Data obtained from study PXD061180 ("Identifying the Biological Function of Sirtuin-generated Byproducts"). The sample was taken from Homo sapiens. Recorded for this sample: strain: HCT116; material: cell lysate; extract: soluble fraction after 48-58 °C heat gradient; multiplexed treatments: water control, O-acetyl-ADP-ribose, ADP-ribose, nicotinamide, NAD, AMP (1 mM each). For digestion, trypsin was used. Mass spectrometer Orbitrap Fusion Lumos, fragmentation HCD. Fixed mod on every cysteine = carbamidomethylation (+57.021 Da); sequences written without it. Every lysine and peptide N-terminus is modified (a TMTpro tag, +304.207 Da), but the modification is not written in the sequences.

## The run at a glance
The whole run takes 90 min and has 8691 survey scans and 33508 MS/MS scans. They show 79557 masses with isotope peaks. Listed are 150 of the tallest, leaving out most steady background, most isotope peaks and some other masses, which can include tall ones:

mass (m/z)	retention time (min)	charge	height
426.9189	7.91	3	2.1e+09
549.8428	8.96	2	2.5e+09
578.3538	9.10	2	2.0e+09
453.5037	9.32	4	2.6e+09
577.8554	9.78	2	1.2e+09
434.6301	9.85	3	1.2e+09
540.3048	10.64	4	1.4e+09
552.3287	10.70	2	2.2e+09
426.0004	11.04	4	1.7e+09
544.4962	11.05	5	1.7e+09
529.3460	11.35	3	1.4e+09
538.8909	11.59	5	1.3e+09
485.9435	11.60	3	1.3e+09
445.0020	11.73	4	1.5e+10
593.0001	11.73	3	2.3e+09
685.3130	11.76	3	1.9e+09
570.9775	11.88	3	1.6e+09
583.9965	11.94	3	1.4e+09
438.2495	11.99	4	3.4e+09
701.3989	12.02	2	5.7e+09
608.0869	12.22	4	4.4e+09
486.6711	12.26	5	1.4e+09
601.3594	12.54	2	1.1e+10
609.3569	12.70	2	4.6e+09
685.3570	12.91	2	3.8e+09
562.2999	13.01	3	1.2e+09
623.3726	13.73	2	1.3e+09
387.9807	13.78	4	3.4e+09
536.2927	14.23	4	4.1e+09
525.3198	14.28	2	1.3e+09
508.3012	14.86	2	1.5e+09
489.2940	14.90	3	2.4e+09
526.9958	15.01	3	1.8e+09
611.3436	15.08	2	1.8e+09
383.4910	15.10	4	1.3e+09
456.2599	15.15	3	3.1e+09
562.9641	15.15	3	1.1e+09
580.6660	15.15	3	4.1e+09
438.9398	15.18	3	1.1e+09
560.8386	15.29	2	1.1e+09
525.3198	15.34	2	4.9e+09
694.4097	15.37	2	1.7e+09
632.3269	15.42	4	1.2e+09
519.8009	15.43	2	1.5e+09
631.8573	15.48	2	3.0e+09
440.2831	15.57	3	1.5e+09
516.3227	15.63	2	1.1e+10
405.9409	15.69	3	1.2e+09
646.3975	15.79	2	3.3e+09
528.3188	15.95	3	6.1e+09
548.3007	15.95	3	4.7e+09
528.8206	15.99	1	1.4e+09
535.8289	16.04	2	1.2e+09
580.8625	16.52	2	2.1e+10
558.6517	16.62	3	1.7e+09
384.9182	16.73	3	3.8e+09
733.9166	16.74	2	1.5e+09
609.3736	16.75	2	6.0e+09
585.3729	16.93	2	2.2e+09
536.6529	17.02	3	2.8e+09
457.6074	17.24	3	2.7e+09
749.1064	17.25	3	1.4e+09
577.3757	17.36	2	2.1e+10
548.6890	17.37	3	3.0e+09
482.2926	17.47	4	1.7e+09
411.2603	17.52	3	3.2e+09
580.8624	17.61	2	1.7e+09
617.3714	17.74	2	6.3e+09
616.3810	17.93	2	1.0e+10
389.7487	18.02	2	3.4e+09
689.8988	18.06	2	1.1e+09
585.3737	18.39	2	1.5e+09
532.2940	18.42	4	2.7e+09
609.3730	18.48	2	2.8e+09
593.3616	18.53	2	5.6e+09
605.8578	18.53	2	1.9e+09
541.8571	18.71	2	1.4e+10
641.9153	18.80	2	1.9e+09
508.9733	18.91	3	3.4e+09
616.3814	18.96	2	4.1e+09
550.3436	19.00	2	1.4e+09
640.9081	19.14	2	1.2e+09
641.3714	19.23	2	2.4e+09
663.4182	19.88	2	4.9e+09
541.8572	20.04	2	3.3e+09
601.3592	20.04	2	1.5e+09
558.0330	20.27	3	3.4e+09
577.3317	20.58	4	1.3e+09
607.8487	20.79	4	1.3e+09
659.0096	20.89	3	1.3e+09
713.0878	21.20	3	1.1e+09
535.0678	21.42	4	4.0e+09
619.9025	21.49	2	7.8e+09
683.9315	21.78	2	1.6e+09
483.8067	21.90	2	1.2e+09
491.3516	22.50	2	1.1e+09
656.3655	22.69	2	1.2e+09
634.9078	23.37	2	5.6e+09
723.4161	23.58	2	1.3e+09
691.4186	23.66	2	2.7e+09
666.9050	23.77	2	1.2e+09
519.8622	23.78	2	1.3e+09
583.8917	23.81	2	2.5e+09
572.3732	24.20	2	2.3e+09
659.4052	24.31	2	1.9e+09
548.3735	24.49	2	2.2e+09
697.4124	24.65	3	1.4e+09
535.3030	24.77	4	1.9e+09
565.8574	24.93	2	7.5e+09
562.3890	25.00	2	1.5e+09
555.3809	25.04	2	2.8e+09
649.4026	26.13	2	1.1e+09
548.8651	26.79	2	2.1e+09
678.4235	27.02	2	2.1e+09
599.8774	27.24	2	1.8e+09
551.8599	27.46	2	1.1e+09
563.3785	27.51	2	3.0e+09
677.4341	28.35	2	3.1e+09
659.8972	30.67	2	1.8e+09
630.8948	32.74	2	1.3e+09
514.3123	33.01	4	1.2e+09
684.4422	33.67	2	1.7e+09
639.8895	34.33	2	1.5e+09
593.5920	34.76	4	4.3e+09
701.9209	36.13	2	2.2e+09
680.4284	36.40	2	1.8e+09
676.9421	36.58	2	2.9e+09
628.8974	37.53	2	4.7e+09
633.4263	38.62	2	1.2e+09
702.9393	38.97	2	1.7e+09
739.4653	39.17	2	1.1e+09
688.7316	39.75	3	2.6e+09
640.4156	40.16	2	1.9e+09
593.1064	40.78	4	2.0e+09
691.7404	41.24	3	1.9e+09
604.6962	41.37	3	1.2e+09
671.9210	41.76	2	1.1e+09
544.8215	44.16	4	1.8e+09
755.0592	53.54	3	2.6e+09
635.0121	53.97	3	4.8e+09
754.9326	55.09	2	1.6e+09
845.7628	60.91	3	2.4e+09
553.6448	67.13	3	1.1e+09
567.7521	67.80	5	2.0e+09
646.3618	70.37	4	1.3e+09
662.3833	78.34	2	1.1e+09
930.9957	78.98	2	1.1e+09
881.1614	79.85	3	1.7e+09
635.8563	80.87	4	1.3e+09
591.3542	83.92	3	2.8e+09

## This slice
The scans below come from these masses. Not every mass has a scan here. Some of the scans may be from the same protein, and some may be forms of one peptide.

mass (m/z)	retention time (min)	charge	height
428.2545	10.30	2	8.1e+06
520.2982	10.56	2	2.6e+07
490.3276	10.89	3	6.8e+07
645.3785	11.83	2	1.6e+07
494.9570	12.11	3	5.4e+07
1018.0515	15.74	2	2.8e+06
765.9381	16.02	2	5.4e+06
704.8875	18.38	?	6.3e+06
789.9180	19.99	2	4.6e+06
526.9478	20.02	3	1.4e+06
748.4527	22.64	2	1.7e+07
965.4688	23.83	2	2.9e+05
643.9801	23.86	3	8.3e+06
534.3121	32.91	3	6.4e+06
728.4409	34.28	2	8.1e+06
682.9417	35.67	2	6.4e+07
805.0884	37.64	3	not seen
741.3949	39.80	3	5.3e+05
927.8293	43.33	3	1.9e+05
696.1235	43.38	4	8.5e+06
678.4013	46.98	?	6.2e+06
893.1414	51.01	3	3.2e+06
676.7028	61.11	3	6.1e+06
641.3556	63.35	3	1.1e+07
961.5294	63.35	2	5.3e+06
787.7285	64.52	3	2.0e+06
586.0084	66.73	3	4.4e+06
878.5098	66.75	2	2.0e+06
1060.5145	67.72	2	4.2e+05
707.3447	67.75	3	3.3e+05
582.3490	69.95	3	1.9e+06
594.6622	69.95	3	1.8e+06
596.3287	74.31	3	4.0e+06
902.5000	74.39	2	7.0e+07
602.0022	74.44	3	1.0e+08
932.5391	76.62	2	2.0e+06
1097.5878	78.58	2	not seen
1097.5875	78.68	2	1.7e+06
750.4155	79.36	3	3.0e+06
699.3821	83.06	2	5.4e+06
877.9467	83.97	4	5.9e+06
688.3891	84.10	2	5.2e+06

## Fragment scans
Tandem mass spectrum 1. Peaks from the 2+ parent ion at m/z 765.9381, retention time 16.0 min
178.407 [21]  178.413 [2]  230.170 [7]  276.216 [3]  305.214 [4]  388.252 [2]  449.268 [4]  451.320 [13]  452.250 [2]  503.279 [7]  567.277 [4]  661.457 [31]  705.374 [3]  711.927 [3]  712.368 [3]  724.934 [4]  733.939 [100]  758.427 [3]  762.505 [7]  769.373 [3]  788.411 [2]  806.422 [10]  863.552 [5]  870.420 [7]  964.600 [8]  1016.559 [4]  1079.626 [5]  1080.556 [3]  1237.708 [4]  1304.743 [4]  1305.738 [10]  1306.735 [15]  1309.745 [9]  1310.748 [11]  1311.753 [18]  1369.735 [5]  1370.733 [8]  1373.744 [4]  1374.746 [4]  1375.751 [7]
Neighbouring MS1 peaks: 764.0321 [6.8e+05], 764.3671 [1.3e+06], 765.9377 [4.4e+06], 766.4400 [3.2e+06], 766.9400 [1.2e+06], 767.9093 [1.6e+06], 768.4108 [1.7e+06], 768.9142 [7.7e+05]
What it could be:
- M(+15.99)DTTTPLK (99%)
From: Negative elongation factor A (NELFA, Q9H3P2)
Peaks accounted for:
305.214 cleaved tag
451.320 y1
452.250 b1
503.279 b2-CH4SO
567.277 b2
661.457 y3
705.374 b4-CH4SO
733.939 prec-CH4SO^2
762.505 y4
769.373 b4
806.422 b5-CH4SO
863.552 y5
870.420 b5
964.600 y6
1016.559 b7-CH4SO
1079.626 y7
1080.556 b7

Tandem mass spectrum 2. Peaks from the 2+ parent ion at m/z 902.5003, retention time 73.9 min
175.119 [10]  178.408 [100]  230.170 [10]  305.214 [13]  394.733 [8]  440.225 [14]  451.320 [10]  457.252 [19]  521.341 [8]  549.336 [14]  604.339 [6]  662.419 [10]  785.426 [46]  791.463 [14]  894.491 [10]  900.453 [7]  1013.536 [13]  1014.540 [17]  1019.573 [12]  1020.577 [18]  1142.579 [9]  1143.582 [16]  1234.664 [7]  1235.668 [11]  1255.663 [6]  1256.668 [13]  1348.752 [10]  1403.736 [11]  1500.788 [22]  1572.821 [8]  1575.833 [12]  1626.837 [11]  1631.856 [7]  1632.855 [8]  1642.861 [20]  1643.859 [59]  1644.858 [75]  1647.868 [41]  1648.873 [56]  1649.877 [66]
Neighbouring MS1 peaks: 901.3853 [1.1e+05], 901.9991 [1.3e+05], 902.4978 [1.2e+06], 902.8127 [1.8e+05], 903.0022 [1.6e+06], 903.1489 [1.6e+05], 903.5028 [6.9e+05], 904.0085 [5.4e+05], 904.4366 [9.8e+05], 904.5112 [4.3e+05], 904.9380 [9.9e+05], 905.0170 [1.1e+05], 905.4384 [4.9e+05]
What it could be:
- PFLELDTNLPANR (99%)
From: D-dopachrome decarboxylase (DDT, P30046) (or a close relative)
Peaks accounted for:
175.119 y1
305.214 cleaved tag
440.225 y4-NH3
457.252 y4
521.341 a2
549.336 b2
662.419 b3
785.426 y7
791.463 b4
900.453 y8
1013.536 y9
1014.540 y9 M+1
1019.573 b6
1142.579 y10
1234.664 b8
1255.663 y11

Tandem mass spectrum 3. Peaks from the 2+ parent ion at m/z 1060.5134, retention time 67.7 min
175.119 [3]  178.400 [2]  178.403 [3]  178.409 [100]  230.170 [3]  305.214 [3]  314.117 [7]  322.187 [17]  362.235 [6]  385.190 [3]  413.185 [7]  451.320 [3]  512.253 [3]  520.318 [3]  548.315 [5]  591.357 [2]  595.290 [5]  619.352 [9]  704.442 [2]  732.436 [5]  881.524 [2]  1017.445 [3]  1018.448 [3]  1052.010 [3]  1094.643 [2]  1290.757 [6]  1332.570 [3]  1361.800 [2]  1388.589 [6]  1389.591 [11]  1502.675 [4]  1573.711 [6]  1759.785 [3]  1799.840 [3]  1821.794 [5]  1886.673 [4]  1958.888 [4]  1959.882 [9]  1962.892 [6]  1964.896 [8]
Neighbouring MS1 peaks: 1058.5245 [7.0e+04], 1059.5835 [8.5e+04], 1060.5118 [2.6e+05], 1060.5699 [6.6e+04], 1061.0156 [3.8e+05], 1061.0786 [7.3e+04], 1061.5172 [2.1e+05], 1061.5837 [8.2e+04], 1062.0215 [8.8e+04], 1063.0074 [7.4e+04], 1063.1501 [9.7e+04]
What it could be:
- GWALGGGAEFTTACDFR (90%)
From: Ethylmalonyl-CoA decarboxylase (ECHDC1, Q9NTX5)
Peaks accounted for:
175.119 y1
305.214 cleaved tag
322.187 y2
362.235 b1
520.318 a2
548.315 b2
591.357 a3
619.352 b3
704.442 a4
732.436 b4
1017.445 y8
1018.448 y8 M+1
1388.589 y13

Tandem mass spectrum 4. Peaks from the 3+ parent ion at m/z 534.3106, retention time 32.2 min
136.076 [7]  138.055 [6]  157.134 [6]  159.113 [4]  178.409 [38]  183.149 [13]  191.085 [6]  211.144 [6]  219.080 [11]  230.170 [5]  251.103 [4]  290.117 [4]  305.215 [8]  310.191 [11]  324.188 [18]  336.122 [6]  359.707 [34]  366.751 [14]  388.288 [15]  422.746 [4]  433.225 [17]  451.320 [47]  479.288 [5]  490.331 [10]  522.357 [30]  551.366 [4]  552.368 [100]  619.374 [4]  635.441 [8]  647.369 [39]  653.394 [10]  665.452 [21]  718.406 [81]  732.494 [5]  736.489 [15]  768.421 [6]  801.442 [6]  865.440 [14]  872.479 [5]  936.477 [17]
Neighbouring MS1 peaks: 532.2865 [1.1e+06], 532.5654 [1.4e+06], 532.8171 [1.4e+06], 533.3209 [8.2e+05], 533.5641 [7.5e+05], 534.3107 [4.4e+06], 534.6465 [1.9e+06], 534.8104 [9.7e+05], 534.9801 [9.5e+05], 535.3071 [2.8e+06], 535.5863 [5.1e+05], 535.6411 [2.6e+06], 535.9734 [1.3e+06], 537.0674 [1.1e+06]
What it could be:
- NDIAM(+15.99)AITK (99%)
From: Nuclear transcription factor Y subunit gamma (NFYC, Q13952)
Peaks accounted for:
191.085 internal-AM(+15.99)-CO
219.080 internal-AM(+15.99)
290.117 internal-AM(+15.99)A
305.215 cleaved tag
451.320 y1
552.368 y2
619.374 a3
647.369 b3
665.452 y3
718.406 b4
736.489 y4
801.442 b5-CH4SO
865.440 b5
872.479 b6-CH4SO
936.477 b6

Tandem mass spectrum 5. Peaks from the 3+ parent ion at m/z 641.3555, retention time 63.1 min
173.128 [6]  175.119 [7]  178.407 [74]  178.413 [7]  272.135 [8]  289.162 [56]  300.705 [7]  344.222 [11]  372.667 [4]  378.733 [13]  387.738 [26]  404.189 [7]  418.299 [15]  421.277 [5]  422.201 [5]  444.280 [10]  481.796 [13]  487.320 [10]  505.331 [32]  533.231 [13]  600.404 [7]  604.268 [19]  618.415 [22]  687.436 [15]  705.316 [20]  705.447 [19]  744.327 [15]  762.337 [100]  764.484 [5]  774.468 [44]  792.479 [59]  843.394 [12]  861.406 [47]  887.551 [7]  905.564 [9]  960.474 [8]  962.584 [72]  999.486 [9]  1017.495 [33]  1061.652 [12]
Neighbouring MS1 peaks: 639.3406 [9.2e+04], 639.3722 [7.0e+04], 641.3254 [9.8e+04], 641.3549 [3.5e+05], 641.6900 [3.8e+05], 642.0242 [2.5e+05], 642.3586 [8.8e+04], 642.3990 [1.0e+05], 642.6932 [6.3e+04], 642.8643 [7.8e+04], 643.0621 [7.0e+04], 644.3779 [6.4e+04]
What it could be:
- LSISSIGVVGTAEDNR (99%)
From: D-dopachrome decarboxylase (DDT, P30046) (or a close relative)
Peaks accounted for:
175.119 y1
272.135 y2-NH3
289.162 y2
372.667 y7-H2O^2
404.189 y3
418.299 b1
422.201 y8-H2O^2
487.320 b2-H2O
505.331 b2
533.231 y4
600.404 b3-H2O
604.268 y5
618.415 b3
687.436 b4-H2O
705.316 y6
705.447 b4
744.327 y7-H2O
762.337 y7
764.484 a5
774.468 b5-H2O
792.479 b5
843.394 y8-H2O
861.406 y8
887.551 b6-H2O
905.564 b6
960.474 y9
962.584 b7
999.486 y10-H2O
1017.495 y10
1061.652 b8

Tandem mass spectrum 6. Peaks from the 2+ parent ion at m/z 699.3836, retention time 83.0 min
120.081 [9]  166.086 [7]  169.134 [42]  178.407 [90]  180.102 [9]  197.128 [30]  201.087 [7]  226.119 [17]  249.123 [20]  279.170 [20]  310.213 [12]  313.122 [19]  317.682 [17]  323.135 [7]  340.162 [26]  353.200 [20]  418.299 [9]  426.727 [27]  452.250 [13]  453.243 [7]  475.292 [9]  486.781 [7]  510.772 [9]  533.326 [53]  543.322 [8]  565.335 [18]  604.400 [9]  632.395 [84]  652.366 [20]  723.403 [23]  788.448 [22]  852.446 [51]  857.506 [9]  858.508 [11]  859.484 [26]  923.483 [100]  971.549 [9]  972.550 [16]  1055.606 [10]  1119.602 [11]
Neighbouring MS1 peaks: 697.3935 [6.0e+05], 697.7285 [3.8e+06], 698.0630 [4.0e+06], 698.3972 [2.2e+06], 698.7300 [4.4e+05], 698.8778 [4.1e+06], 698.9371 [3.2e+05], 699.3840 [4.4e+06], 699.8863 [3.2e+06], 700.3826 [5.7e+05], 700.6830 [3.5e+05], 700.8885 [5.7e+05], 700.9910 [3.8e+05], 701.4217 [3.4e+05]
What it could be:
- M(+15.99)ISAEAPVLF (90%)
From: Nuclear transcription factor Y subunit gamma (NFYC, Q13952)
Peaks accounted for:
120.081 imm(F)
166.086 y1
279.170 y2
310.213 internal-PVL
452.250 b1
475.292 y4
565.335 b2
652.366 b3
723.403 b4
788.448 b5-CH4SO
852.446 b5
859.484 b6-CH4SO
923.483 b6
1055.606 b8-CH4SO
1119.602 b8

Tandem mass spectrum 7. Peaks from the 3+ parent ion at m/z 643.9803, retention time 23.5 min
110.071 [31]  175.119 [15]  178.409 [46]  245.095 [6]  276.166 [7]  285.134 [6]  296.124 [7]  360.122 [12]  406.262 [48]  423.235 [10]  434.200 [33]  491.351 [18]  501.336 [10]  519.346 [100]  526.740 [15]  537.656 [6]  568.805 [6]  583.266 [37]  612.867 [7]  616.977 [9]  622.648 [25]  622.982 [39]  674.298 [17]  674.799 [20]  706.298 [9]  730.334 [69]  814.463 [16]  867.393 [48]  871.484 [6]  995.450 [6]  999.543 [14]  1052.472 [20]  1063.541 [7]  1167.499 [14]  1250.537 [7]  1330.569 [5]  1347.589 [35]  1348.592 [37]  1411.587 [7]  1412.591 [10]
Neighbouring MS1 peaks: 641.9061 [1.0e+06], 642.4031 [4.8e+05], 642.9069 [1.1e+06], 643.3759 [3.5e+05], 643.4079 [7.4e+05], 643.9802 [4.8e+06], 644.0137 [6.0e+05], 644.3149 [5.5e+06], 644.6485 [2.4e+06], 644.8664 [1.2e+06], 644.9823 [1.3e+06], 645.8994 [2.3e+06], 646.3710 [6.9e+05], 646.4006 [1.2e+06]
What it could be:
- TIPM(+15.99)DGQHFCFTR (99%)
From: Aldehyde dehydrogenase X, mitochondrial (ALDH1B1, P30837)
Peaks accounted for:
110.071 imm(H)
175.119 y1
245.095 internal-PM(+15.99)
276.166 y2
285.134 internal-HF
360.122 internal-PM(+15.99)D
406.262 b1
423.235 y3
434.200 y6^2
491.351 a2
501.336 b2-H2O
519.346 b2
526.740 y8^2
583.266 y4
622.648 prec-CH4SO^3
622.982 prec-CH4SO^3 M+1
674.298 y11-CH4SO^2
674.799 y11-CH4SO^2 M+1
706.298 y11^2
730.334 y5
814.463 b5-CH4SO
867.393 y6
871.484 b6-CH4SO
995.450 y7
999.543 b7-CH4SO
1052.472 y8
1063.541 b7
1167.499 y9
1250.537 y10-CH4SO
1347.589 y11-CH4SO
1348.592 y11-CH4SO M+1
1411.587 y11
1412.591 y11 M+1

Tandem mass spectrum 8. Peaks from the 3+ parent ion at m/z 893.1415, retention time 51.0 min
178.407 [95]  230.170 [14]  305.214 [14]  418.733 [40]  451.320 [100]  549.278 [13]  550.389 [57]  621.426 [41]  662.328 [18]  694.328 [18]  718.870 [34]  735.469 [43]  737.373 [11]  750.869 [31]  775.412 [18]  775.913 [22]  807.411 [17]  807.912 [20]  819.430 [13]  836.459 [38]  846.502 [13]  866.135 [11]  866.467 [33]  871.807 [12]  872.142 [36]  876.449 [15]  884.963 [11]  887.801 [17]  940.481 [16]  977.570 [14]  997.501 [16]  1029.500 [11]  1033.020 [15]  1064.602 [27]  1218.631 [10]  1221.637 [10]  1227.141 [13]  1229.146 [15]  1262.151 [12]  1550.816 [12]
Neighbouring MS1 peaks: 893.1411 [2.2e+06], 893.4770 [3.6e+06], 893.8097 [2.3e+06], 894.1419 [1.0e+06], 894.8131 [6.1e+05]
What it could be:
- YRPDM(+15.99)PCFLLSNQNAVK (99%)
From: Disks large-associated protein 5 (DLGAP5, Q15398)
Peaks accounted for:
305.214 cleaved tag
418.733 b4^2
451.320 y1
550.389 y2
621.426 y3
694.328 b8^2
735.469 y4
750.869 b9^2
807.411 b10^2
807.912 b10^2 M+1
819.430 b4-NH3
836.459 b4
846.502 y5-NH3
871.807 prec-CH4SO^3
872.142 prec-CH4SO^3 M+1
977.570 y6
1064.602 y7

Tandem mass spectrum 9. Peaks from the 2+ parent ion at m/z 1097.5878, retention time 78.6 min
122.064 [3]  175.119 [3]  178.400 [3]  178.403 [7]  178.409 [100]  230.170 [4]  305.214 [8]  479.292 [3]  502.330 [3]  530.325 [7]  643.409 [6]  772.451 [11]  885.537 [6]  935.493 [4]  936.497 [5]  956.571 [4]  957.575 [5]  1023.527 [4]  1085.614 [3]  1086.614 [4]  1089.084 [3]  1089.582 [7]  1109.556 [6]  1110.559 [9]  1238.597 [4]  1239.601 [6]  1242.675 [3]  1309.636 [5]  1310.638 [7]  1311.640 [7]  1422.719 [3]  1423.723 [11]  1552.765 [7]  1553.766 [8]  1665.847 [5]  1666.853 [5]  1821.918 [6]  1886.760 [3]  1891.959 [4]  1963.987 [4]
What it could be:
- PQLELAESSPAASFLSSR (90%)
From: 2-(3-amino-3-carboxypropyl)histidine synthase subunit 2 (DPH2, Q9BQC3)
Peaks accounted for:
175.119 y1
305.214 cleaved tag
502.330 a2
530.325 b2
643.409 b3
772.451 b4
885.537 b5
935.493 y9
936.497 y9 M+1
956.571 b6
1085.614 b7
1086.614 b7 M+1
1109.556 y11
1238.597 y12
1309.636 y13
1310.638 y13 M+1
1311.640 y13 M+2
1422.719 y14

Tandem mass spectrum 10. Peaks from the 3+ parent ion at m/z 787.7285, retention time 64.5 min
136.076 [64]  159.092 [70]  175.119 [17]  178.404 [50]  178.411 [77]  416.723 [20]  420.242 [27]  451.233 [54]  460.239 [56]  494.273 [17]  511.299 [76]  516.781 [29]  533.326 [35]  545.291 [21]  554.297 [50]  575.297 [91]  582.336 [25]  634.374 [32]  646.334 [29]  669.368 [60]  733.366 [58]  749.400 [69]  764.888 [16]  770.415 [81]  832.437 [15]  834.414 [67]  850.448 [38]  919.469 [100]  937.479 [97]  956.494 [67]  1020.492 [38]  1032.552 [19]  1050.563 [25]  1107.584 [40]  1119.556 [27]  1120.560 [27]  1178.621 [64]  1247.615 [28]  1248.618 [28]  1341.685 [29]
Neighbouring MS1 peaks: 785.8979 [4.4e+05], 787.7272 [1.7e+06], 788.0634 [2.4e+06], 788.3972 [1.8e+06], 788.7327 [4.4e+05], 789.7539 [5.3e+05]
What it could be:
- DITDTSIGAYWTSAPGM(+15.99)VR (99%)
From: Collagen alpha-1(XII) chain (COL12A1, Q99715)
Peaks accounted for:
136.076 imm(Y)
159.092 imm(W)
175.119 y1
420.242 b1
511.299 y5-CH4SO
533.326 b2
575.297 y5
582.336 y6-CH4SO
634.374 b3
646.334 y6
669.368 y7-CH4SO
733.366 y7
749.400 b4
770.415 y8-CH4SO
832.437 b5-H2O
834.414 y8
850.448 b5
919.469 b6-H2O
937.479 b6
956.494 y9-CH4SO
1020.492 y9
1032.552 b7-H2O
1050.563 b7
1107.584 b8
1119.556 y10-CH4SO
1120.560 y10-CH4SO M+1
1178.621 b9
1247.615 y12-CH4SO
1248.618 y12-CH4SO M+1
1341.685 b10

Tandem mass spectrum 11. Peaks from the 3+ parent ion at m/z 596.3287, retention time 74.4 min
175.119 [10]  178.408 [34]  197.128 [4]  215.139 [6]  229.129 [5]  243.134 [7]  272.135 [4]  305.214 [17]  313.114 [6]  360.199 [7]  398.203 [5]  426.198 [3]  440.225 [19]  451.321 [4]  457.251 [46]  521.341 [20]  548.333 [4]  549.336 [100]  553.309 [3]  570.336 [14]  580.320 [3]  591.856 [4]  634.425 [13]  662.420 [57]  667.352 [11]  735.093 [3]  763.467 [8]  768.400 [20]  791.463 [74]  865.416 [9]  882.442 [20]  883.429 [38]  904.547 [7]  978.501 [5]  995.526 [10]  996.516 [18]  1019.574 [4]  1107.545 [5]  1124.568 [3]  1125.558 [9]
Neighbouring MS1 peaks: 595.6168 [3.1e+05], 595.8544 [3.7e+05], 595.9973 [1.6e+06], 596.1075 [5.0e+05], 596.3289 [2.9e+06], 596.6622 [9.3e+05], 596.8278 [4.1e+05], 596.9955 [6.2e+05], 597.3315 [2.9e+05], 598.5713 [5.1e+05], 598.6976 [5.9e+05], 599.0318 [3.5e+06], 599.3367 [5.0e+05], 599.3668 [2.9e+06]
Relative to scan 2, the neutral mass is about 17.02 Da lighter. Shared peaks include that scan's b2, b3, b4, b6, y1 and y4. Shifted by that mass: scan 2's y7 to 768.400, y8 to 883.429, y9 to 996.516, y10 to 1125.558.
What it could be:
- PFLELDTN(-17.03)LPANR (75%)
From: D-dopachrome decarboxylase (DDT, P30046) (or a close relative), if the peptide is right
Peaks accounted for:
175.119 y1
215.139 internal-LE-CO
229.129 y4^2
243.134 internal-LE
272.135 y2-NH3
305.214 cleaved tag
360.199 y3
440.225 y4-NH3
457.251 y4
521.341 a2
549.336 b2
553.309 y5-NH3
570.336 y5
634.425 a3
662.420 b3
667.352 y6
763.467 a4
768.400 y7
791.463 b4
865.416 y8-H2O
883.429 y8
904.547 b5
978.501 y9-H2O
996.516 y9
1019.574 b6
1107.545 y10-H2O
1125.558 y10

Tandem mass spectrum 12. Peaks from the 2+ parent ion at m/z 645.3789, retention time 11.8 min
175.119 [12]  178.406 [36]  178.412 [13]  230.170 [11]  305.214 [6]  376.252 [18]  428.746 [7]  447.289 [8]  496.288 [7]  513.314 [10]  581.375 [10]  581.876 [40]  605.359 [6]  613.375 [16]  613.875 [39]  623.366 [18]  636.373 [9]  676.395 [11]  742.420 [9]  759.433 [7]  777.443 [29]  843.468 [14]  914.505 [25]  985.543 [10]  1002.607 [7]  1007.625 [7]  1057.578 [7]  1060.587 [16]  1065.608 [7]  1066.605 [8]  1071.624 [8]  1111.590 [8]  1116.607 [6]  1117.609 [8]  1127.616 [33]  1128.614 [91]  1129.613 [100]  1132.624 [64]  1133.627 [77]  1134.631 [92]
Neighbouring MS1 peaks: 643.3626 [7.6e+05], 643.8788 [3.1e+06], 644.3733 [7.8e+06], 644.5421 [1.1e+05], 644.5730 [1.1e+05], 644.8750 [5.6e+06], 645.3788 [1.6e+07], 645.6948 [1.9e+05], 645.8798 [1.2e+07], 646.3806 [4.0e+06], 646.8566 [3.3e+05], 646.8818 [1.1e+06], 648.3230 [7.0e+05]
What it could be:
- AATGATPIAGR (99%)
From: Small ribosomal subunit protein uS2B (RPSA2, A0A8I5KQE6) (or a close relative)
Peaks accounted for:
175.119 y1
305.214 cleaved tag
376.252 b1
447.289 b2
496.288 y5-NH3
513.314 y5
605.359 b4
636.373 prec-H2O^2
676.395 b5
742.420 y8
759.433 b6-H2O
777.443 b6
843.468 y9
914.505 y10

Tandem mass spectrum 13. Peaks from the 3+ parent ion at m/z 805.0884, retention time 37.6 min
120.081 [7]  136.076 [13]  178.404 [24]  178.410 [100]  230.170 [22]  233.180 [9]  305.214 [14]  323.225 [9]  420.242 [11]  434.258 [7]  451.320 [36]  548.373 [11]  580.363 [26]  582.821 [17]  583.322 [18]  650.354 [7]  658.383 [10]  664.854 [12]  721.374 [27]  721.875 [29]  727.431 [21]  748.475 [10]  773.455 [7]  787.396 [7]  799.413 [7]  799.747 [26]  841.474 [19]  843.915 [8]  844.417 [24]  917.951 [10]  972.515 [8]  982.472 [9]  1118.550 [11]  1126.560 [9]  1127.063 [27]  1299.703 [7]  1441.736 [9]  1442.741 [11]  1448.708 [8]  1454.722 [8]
What it could be:
- DRVPTYQYNMNFEK (99%)
From: Caspase-7 (CASP7, P55210)
Peaks accounted for:
120.081 imm(F)
136.076 imm(Y)
305.214 cleaved tag
420.242 b1
451.320 y1
580.363 y2
582.821 b7^2
583.322 b7^2 M+1
658.383 b3-NH3
721.374 b9^2
721.875 b9^2 M+1
727.431 y3
799.413 prec-NH3^3
841.474 y4
843.915 b11^2
972.515 y5
1441.736 b9
1442.741 b9 M+1

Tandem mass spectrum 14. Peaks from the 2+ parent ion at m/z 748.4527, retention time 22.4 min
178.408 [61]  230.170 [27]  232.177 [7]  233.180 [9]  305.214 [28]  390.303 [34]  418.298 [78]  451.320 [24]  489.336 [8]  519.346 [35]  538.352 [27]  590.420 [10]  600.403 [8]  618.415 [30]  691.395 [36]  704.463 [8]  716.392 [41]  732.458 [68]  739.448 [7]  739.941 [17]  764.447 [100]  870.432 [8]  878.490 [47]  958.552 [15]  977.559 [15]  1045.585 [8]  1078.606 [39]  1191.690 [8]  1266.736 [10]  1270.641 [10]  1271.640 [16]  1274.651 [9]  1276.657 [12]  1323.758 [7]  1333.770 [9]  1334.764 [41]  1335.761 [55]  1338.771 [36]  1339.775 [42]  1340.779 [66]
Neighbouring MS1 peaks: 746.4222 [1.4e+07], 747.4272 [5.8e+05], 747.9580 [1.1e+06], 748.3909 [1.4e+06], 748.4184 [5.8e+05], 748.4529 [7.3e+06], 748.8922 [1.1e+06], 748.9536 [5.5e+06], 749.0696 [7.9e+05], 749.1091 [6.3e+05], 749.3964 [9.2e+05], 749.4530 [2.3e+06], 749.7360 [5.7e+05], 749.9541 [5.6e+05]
What it could be:
- ITVNPESK (99%)
From: Mucosa-associated lymphoid tissue lymphoma translocation protein 1 (MALT1, Q9UDY8)
Peaks accounted for:
305.214 cleaved tag
390.303 a1
418.298 b1
451.320 y1
519.346 b2
538.352 y2
590.420 a3
600.403 b3-H2O
618.415 b3
704.463 a4
732.458 b4
739.448 prec-H2O^2
739.941 prec-NH3^2
764.447 y4
878.490 y5
958.552 b6
977.559 y6
1045.585 b7
1078.606 y7

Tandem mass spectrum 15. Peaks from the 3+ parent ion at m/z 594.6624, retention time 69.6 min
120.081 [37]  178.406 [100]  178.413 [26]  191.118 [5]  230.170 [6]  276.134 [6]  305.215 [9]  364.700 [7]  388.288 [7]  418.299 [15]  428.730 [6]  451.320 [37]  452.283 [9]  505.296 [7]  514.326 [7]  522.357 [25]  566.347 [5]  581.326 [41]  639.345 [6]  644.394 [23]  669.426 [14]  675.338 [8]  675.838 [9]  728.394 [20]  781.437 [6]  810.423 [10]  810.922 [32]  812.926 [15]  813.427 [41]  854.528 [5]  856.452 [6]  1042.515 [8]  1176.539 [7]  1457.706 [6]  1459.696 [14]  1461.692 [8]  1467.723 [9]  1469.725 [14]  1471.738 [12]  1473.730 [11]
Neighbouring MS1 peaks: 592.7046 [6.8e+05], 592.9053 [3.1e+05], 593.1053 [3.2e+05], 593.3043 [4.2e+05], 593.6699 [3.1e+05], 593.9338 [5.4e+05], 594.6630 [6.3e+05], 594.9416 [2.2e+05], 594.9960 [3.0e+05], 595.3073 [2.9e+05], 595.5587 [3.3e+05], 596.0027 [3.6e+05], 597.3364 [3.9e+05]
What it could be:
- FEFQADAFAK (99%)
From: CAAX prenyl protease 1 homolog (ZMPSTE24, O75844)
Peaks accounted for:
120.081 imm(F)
305.215 cleaved tag
451.320 y1
452.283 b1
522.357 y2
581.326 b2
669.426 y3
728.394 b3
856.452 b4
1042.515 b6

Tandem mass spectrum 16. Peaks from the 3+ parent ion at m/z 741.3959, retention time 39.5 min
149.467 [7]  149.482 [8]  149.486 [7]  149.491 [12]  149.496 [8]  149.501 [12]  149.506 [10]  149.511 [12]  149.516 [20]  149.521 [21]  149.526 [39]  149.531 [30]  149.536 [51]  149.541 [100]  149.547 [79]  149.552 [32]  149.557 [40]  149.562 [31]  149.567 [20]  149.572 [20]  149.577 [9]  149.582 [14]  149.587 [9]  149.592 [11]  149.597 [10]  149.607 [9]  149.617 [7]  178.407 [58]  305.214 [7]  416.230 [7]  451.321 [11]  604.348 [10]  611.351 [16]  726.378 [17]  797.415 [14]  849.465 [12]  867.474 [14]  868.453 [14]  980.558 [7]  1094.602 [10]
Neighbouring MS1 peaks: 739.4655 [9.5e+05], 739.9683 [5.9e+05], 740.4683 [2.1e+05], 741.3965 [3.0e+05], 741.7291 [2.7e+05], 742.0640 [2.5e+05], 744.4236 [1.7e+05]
What it could be:
- TVSTSSLNLM(+15.99)AADCK (90%)
From: SHC-transforming protein 1 (SHC1, P29353)
Peaks accounted for:
305.214 cleaved tag
451.321 y1
611.351 y2
726.378 y3
797.415 y4
849.465 b6-H2O
867.474 b6
868.453 y5
980.558 b7
1094.602 b8

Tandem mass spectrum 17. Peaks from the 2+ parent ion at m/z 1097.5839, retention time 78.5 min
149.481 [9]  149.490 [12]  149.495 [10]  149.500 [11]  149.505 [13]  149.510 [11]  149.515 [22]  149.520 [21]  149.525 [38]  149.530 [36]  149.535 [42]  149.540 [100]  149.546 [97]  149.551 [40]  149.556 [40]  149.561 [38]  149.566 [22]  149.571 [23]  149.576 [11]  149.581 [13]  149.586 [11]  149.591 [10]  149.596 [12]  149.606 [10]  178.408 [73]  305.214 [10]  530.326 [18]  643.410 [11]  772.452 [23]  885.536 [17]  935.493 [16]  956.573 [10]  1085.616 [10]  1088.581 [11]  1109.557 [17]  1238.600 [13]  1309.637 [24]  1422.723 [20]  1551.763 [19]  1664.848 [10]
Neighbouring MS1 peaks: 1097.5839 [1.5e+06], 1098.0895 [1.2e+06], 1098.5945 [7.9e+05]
The same precursor as scan 9 and at about the same time. Recurring here: scan 9's b5, b6, b7, y9, y11, y12, y13 and y14.
What it could be:
- PQLELAESSPAASFLSSR (90%)
From: 2-(3-amino-3-carboxypropyl)histidine synthase subunit 2 (DPH2, Q9BQC3)
Peaks accounted for:
305.214 cleaved tag
530.326 b2
643.410 b3
772.452 b4
885.536 b5
935.493 y9
956.573 b6
1085.616 b7
1088.581 prec-H2O^2
1109.557 y11
1238.600 y12
1309.637 y13
1422.723 y14
1551.763 y15
1664.848 y16

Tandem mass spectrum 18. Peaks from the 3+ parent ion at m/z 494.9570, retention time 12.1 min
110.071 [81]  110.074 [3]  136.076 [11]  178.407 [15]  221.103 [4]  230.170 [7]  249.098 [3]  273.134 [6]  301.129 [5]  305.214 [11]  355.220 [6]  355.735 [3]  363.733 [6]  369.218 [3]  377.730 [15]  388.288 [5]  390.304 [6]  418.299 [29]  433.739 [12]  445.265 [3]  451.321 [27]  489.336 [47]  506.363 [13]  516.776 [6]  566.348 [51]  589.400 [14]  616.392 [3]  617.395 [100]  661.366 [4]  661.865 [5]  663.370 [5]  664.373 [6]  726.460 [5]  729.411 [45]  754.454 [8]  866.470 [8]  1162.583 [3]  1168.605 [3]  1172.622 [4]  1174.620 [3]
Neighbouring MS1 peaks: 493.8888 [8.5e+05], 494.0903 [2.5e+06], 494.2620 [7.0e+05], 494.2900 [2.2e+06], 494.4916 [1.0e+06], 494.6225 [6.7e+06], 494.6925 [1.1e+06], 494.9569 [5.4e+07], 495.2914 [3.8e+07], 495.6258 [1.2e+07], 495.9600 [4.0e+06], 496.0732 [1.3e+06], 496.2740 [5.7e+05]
What it could be:
- LAQHYDK (99%)
From: N-alpha-acetyltransferase 15, NatA auxiliary subunit (NAA15, Q9BXJ9)
Peaks accounted for:
110.071 imm(H)
136.076 imm(Y)
273.134 internal-HY-CO
301.129 internal-HY
305.214 cleaved tag
369.218 b4-NH3^2
377.730 b4^2
390.304 a1
418.299 b1
433.739 y4^2
451.321 y1
489.336 b2
516.776 b6^2
566.348 y2
589.400 a3
617.395 b3
726.460 a4
729.411 y3
754.454 b4
866.470 y4

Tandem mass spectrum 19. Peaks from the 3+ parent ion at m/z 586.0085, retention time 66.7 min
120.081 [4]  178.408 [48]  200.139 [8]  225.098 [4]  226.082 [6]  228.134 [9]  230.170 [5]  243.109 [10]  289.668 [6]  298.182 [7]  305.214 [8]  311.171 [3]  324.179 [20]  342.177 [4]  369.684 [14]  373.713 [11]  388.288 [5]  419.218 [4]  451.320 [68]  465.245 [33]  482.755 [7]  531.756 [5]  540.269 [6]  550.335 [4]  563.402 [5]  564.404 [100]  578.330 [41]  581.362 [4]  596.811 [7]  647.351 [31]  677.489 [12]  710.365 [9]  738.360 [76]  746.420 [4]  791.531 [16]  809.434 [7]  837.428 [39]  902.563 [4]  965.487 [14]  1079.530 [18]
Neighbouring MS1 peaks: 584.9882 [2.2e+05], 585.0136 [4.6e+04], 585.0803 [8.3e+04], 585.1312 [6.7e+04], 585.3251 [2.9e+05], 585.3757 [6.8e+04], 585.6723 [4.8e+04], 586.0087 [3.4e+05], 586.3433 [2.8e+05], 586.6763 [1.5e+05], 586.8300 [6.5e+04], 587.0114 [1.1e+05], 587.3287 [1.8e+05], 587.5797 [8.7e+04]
What it could be:
- CLCVQNILK (99%)
From: Mucosa-associated lymphoid tissue lymphoma translocation protein 1 (MALT1, Q9UDY8)
Peaks accounted for:
200.139 internal-VQ-CO
228.134 internal-VQ
243.109 internal-QN
305.214 cleaved tag
342.177 internal-VQN
451.320 y1
465.245 b1
550.335 a2
564.404 y2
578.330 b2
677.489 y3
710.365 a3
738.360 b3
791.531 y4
809.434 a4
837.428 b4
902.563 y5-NH3
965.487 b5
1079.530 b6

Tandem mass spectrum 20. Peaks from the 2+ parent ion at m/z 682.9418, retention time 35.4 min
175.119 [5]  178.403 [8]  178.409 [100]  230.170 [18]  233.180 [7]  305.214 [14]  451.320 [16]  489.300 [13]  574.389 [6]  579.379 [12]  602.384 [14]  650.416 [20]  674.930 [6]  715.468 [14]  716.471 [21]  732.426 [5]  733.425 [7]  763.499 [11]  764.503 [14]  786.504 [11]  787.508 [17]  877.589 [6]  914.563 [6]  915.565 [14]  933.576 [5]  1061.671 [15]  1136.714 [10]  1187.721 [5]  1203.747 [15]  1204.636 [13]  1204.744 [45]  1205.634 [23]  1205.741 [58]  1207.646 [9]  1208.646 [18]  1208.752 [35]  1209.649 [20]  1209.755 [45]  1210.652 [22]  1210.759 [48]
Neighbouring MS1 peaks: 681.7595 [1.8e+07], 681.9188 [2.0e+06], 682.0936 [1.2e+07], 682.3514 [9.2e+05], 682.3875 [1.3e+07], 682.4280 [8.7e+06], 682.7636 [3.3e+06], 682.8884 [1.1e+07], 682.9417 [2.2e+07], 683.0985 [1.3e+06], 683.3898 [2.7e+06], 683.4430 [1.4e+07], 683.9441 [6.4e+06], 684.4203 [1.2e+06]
What it could be:
- PSLLAQK (99%)
From: AP-2 complex subunit mu (AP2M1, Q96CW1)
Peaks accounted for:
305.214 cleaved tag
451.320 y1
489.300 b2
574.389 a3
579.379 y2
602.384 b3
650.416 y3
715.468 b4
763.499 y4
786.504 b5
914.563 b6

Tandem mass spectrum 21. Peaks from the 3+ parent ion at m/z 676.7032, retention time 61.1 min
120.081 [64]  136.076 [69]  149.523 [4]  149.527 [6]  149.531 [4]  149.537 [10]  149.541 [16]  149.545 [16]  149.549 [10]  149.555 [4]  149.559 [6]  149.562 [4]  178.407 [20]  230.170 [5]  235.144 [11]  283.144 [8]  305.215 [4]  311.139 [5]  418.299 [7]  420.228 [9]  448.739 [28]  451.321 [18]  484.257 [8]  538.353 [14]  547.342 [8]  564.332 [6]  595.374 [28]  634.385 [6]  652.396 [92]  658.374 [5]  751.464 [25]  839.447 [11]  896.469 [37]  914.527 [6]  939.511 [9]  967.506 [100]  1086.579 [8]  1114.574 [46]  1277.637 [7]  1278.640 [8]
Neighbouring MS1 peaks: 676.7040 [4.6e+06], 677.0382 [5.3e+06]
What it could be:
- LEEYGAFYVGGSK (99%)
From: 2-(3-amino-3-carboxypropyl)histidine synthase subunit 2 (DPH2, Q9BQC3)
Peaks accounted for:
120.081 imm(F)
136.076 imm(Y)
283.144 internal-FY-CO
305.215 cleaved tag
311.139 internal-FY
418.299 b1
451.321 y1
538.353 y2
547.342 b2
595.374 y3
634.385 y4-H2O
652.396 y4
658.374 b3-H2O
751.464 y5
839.447 b4
896.469 b5
914.527 y6
939.511 a6
967.506 b6
1086.579 a7
1114.574 b7
1277.637 b8
1278.640 b8 M+1

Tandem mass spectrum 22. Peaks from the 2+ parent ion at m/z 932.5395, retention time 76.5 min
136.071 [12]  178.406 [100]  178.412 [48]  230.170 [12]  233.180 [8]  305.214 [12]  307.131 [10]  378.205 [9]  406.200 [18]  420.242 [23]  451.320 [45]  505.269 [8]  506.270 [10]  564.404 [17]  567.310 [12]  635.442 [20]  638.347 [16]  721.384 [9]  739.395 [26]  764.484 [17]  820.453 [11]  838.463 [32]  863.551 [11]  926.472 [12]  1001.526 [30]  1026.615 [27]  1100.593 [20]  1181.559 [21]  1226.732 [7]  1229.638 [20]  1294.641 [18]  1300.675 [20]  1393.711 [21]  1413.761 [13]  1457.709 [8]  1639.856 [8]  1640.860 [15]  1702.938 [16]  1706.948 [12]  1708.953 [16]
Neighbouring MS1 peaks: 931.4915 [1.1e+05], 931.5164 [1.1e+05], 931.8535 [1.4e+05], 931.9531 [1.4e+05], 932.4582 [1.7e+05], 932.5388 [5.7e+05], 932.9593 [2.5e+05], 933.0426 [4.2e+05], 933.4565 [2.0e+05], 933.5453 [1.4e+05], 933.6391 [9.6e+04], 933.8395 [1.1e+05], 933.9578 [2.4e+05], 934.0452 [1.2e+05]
What it could be:
- DFATVYVEAIK (99%)
From: Apolipoprotein A-I (APOA1, P15497, Bos taurus), a common contaminant
Peaks accounted for:
305.214 cleaved tag
420.242 b1
451.320 y1
564.404 y2
567.310 b2
635.442 y3
638.347 b3
721.384 b4-H2O
739.395 b4
764.484 y4
820.453 b5-H2O
838.463 b5
863.551 y5
1001.526 b6
1026.615 y6
1100.593 b7
1226.732 y8
1229.638 b8
1300.675 b9
1413.761 b10

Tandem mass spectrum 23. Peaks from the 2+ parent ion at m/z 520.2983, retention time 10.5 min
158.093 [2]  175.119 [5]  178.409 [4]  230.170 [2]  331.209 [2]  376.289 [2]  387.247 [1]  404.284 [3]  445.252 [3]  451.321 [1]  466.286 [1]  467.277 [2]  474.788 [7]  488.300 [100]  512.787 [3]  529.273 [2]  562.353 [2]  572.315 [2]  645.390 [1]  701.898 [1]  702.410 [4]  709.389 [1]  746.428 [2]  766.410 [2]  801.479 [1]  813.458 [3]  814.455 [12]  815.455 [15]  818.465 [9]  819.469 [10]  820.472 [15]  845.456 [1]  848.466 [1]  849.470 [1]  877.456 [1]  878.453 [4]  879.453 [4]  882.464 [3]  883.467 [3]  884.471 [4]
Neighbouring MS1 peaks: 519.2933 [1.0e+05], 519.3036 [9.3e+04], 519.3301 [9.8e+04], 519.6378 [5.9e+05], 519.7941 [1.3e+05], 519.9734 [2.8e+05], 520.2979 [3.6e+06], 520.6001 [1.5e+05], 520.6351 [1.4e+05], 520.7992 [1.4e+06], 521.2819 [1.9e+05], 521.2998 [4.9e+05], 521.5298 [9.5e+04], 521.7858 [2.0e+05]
What it could be:
- VTGM(+15.99)GVR (90%)
From: Caspase-7 (CASP7, P55210)
Peaks accounted for:
158.093 y1-NH3
175.119 y1
331.209 y3
376.289 a1
404.284 b1
488.300 prec-CH4SO^2
562.353 b3
572.315 y6-CH4SO
645.390 b4-CH4SO
702.410 b5-CH4SO
709.389 b4
766.410 b5
801.479 b6-CH4SO

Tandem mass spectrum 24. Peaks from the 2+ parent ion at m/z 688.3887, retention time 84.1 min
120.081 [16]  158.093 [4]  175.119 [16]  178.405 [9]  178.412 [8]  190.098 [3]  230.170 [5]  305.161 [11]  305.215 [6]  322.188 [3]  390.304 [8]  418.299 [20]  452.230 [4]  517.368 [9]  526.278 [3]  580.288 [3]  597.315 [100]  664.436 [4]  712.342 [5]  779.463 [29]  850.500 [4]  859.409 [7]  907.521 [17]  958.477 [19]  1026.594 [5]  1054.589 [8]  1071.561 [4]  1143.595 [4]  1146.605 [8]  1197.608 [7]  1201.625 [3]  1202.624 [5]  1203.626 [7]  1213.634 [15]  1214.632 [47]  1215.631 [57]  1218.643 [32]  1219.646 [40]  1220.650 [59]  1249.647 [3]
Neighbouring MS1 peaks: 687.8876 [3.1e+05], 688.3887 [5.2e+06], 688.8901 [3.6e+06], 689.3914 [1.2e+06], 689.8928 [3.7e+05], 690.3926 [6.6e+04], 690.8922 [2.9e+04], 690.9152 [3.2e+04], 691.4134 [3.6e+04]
What it could be:
- IVFDAGFFR (99%)
From: Disks large-associated protein 5 (DLGAP5, Q15398)
Peaks accounted for:
120.081 imm(F)
158.093 y1-NH3
175.119 y1
305.161 y2-NH3
305.215 cleaved tag
322.188 y2
390.304 a1
418.299 b1
452.230 y3-NH3
517.368 b2
526.278 y4
580.288 y5-NH3
597.315 y5
664.436 b3
712.342 y6
779.463 b4
850.500 b5
859.409 y7
907.521 b6
958.477 y8
1026.594 a7
1054.589 b7

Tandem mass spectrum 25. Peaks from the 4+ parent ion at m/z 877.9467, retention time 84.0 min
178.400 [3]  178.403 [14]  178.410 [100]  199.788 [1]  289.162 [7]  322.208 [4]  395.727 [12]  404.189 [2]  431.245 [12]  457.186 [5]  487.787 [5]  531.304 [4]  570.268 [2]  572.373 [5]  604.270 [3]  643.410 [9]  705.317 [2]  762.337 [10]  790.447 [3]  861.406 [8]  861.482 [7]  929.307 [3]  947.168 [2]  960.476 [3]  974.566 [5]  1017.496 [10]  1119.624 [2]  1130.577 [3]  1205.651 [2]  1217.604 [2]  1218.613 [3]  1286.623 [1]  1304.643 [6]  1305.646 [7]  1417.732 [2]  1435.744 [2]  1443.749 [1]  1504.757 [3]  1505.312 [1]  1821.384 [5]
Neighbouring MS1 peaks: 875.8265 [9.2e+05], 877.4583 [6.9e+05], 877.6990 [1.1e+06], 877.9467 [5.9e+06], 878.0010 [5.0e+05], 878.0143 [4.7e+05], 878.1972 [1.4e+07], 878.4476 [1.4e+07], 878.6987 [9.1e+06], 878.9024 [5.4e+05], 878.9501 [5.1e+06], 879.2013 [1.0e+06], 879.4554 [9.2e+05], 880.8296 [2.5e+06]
Relative to scan 5, this peptide measures about 1586.71 Da heavier. Recurring here: that scan's y2, y3, y5, y6, y7, y8, y9 and y10.
What it could be:
- PGLAM(+15.99)ALSGSTEPCAQLSISSIGVVGTAEDNR (99%)
From: D-dopachrome decarboxylase (DDT, P30046) (or a close relative)
Peaks accounted for:
289.162 y2
404.189 y3
457.186 internal-PCAQ
570.268 internal-PCAQL
572.373 b3
604.270 y5
643.410 b4
705.317 y6
762.337 y7
790.447 b5
861.406 y8
861.482 b6
960.476 y9
974.566 b7
1017.496 y10
1130.577 y11
1205.651 b10
1217.604 y12
1286.623 y13-H2O
1304.643 y13
1305.646 y13 M+1
1417.732 y14
1435.744 b12
1504.757 y15

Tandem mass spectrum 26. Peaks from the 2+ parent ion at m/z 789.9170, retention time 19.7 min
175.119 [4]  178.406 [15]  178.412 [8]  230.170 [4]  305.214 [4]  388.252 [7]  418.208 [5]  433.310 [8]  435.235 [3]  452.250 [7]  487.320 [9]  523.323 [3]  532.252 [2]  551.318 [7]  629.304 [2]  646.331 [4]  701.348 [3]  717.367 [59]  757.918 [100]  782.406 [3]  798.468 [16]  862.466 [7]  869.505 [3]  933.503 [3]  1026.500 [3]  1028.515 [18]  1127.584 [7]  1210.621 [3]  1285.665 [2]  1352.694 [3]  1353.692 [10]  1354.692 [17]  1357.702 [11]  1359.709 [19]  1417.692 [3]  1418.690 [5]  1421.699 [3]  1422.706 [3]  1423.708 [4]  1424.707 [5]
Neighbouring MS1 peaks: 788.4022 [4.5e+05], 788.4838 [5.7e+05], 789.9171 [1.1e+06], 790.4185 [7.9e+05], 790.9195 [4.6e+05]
What it could be:
- M(+15.99)VPVDAPNPYR (99%)
From: Mucosa-associated lymphoid tissue lymphoma translocation protein 1 (MALT1, Q9UDY8)
Peaks accounted for:
175.119 y1
305.214 cleaved tag
418.208 y3-NH3
435.235 y3
452.250 b1
487.320 b2-CH4SO
523.323 a2
532.252 y4-NH3
551.318 b2
629.304 y5-NH3
646.331 y5
717.367 y6
757.918 prec-CH4SO^2
798.468 b5-CH4SO
862.466 b5
869.505 b6-CH4SO
933.503 b6
1028.515 y9
1127.584 y10

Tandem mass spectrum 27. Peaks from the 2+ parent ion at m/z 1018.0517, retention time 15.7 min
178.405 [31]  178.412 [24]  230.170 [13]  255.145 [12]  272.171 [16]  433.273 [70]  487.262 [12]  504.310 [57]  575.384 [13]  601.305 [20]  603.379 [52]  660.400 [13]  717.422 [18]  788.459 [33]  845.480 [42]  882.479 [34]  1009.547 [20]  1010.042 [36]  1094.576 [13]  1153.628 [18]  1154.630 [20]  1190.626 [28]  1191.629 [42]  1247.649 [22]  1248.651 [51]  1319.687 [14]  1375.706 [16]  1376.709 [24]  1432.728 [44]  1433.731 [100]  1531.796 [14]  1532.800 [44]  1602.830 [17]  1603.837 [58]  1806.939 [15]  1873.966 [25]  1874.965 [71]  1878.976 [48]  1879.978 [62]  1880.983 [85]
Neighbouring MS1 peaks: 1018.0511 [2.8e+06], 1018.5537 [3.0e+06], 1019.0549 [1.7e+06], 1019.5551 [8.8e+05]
What it could be:
- QAVGGAGPPNPAINGSAPR (99%)
From: SHC-transforming protein 1 (SHC1, P29353)
Peaks accounted for:
255.145 y2-NH3
272.171 y2
433.273 b1
487.262 y5
504.310 b2
575.384 a3
601.305 y6
603.379 b3
660.400 b4
717.422 b5
788.459 b6
845.480 b7
882.479 y9
1009.547 prec-NH3^2
1010.042 prec-NH3^2 M+1
1153.628 b10
1154.630 b10 M+1
1190.626 y12
1247.649 y13
1375.706 y15
1376.709 y15 M+1
1432.728 y16
1531.796 y17
1602.830 y18

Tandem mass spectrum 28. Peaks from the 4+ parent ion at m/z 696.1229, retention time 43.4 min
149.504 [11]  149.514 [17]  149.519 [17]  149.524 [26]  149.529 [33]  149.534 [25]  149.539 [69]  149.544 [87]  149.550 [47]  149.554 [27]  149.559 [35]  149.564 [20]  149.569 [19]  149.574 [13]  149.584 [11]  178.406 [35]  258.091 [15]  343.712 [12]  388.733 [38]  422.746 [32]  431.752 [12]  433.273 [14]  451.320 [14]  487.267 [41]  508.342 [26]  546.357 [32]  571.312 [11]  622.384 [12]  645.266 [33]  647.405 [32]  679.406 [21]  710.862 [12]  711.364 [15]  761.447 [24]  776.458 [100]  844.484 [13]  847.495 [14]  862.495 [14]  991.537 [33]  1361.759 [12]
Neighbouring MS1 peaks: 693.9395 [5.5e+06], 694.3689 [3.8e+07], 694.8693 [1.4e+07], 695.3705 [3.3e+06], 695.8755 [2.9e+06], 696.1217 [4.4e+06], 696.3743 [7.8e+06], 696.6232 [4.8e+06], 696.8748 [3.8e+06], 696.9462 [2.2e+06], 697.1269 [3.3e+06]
What it could be:
- GALTGGTEVSALPCTTNAPGNGK (99%)
From: Ensconsin (MAP7, Q14244)
Peaks accounted for:
388.733 y5^2
433.273 b2
451.320 y1
508.342 y2
546.357 b3
622.384 y3
645.266 internal-PCTTNA
647.405 b4
679.406 y4
710.862 y11^2
711.364 y11^2 M+1
761.447 b6
776.458 y5
844.484 b7-H2O
847.495 y6
862.495 b7
991.537 b8
1361.759 b12

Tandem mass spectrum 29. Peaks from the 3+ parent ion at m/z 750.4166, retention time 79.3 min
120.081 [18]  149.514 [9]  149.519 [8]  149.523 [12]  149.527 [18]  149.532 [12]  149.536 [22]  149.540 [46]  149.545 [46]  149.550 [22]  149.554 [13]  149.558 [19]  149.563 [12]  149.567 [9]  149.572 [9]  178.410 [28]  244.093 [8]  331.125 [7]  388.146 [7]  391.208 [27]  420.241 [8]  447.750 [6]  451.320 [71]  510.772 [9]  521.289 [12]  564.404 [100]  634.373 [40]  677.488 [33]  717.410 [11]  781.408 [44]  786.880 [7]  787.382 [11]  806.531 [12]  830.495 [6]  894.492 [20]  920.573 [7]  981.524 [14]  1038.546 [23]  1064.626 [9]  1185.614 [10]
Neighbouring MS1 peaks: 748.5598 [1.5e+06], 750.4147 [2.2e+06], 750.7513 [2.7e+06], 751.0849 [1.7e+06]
What it could be:
- DTLM(+15.99)LSGFGSNEILK (99%)
From: TBC1 domain family member 17 (TBC1D17, Q9HA65)
Peaks accounted for:
120.081 imm(F)
244.093 internal-NE
331.125 internal-SNE
388.146 internal-GSNE
420.241 b1
451.320 y1
521.289 b2
564.404 y2
634.373 b3
677.488 y3
717.410 b4-CH4SO
781.408 b4
806.531 y4
830.495 b5-CH4SO
894.492 b5
920.573 y5
981.524 b6
1038.546 b7
1064.626 y7
1185.614 b8

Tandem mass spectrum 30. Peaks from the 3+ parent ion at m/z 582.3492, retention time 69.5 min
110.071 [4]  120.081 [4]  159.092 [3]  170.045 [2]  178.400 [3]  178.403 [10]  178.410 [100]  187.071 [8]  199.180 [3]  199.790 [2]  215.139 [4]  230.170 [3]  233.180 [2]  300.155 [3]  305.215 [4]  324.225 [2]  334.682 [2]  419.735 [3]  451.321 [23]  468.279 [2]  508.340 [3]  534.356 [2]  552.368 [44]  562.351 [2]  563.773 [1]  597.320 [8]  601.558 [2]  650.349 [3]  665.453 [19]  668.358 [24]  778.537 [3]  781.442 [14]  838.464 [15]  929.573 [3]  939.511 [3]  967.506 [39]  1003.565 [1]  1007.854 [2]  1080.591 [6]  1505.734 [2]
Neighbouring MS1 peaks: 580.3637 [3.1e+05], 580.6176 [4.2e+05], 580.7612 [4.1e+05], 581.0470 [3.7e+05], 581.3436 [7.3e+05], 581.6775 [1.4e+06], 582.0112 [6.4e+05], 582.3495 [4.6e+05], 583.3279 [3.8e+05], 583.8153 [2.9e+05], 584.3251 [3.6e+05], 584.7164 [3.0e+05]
What it could be:
- YEALGEIITK (99%)
From: Cotranscriptional regulator ARB2A (ARB2A, Q8WUF8)
Peaks accounted for:
187.071 internal-GE
215.139 internal-IT
300.155 internal-LGE
305.215 cleaved tag
324.225 y3-H2O^2
451.321 y1
468.279 b1
534.356 y2-H2O
552.368 y2
597.320 b2
650.349 b3-H2O
665.453 y3
668.358 b3
778.537 y4
781.442 b4
838.464 b5
939.511 a6
967.506 b6
1080.591 b7

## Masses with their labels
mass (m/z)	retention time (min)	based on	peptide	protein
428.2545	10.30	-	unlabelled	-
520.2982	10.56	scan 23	VTGM(+15.99)GVR	CASP7
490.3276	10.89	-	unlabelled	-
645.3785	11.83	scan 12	AATGATPIAGR	RPSA2 (or a close relative)
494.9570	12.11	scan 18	LAQHYDK	NAA15
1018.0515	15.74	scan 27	QAVGGAGPPNPAINGSAPR	SHC1
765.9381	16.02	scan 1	M(+15.99)DTTTPLK	NELFA
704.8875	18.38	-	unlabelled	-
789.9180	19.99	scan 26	M(+15.99)VPVDAPNPYR	MALT1
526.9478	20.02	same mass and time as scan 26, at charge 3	M(+15.99)VPVDAPNPYR	MALT1
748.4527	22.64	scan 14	ITVNPESK	MALT1
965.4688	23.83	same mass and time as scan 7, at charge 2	TIPM(+15.99)DGQHFCFTR	ALDH1B1
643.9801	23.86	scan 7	TIPM(+15.99)DGQHFCFTR	ALDH1B1
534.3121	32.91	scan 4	NDIAM(+15.99)AITK	NFYC
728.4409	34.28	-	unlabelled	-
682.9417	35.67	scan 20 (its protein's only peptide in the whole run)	PSLLAQK	AP2M1 (rests on one peptide)
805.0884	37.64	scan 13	DRVPTYQYNMNFEK	CASP7
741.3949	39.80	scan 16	TVSTSSLNLM(+15.99)AADCK	SHC1
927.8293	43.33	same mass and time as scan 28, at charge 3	GALTGGTEVSALPCTTNAPGNGK	MAP7
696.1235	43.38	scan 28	GALTGGTEVSALPCTTNAPGNGK	MAP7
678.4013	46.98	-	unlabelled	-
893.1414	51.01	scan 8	YRPDM(+15.99)PCFLLSNQNAVK	DLGAP5
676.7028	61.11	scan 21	LEEYGAFYVGGSK	DPH2
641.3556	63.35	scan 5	LSISSIGVVGTAEDNR	DDT (or a close relative)
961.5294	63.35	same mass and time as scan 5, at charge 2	LSISSIGVVGTAEDNR	DDT (or a close relative)
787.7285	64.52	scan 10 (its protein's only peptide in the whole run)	DITDTSIGAYWTSAPGM(+15.99)VR	COL12A1 (rests on one peptide)
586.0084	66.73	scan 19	CLCVQNILK	MALT1
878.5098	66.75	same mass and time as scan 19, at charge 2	CLCVQNILK	MALT1
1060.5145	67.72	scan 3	GWALGGGAEFTTACDFR	ECHDC1
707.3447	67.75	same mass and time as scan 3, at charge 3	GWALGGGAEFTTACDFR	ECHDC1
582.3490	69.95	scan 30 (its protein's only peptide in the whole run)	YEALGEIITK	ARB2A (rests on one peptide)
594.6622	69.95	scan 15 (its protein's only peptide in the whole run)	FEFQADAFAK	ZMPSTE24 (rests on one peptide)
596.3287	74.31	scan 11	PFLELDTN(-17.03)LPANR (uncertain)	DDT (or a close relative), if the peptide is right
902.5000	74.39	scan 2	PFLELDTNLPANR	DDT (or a close relative)
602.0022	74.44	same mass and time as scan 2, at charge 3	PFLELDTNLPANR	DDT (or a close relative)
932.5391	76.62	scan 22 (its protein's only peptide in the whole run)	DFATVYVEAIK	APOA1 of Bos taurus, a contaminant (rests on one peptide)
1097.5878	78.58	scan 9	PQLELAESSPAASFLSSR	DPH2
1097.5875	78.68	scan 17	PQLELAESSPAASFLSSR	DPH2
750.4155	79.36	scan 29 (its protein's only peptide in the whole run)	DTLM(+15.99)LSGFGSNEILK	TBC1D17 (rests on one peptide)
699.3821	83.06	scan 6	M(+15.99)ISAEAPVLF	NFYC
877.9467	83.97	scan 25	PGLAM(+15.99)ALSGSTEPCAQLSISSIGVVGTAEDNR	DDT (or a close relative)
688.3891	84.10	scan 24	IVFDAGFFR	DLGAP5

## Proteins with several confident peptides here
- Scans 2, 5 and 25: 3 peptides of D-dopachrome decarboxylase (DDT, P30046). These scans cover residues 2-14 and 44-75 of its 118 residues. Each could also come from a close relative. Scan 11 may belong here too.
- Scans 4 and 6: 2 peptides of Nuclear transcription factor Y subunit gamma (NFYC, Q13952). These scans cover residues 60-69 and 99-107 of its 458 residues.
- Scans 8 and 24: 2 peptides of Disks large-associated protein 5 (DLGAP5, Q15398). These scans cover residues 123-139 and 607-615 of its 846 residues.
- Scans 9, 17 and 21: 2 peptides of 2-(3-amino-3-carboxypropyl)histidine synthase subunit 2 (DPH2, Q9BQC3). These scans cover residues 211-223 and 438-455 of its 489 residues.
- Scans 13 and 23: 2 peptides of Caspase-7 (CASP7, P55210). These scans cover residues 53-66 and 81-87 of its 303 residues.
- Scans 14, 19 and 26: 3 peptides of Mucosa-associated lymphoid tissue lymphoma translocation protein 1 (MALT1, Q9UDY8). These scans cover residues 129-136, 425-435 and 439-447 of its 824 residues.
- Scans 16 and 27: 2 peptides of SHC-transforming protein 1 (SHC1, P29353). These scans cover residues 235-249 and 438-456 of its 583 residues.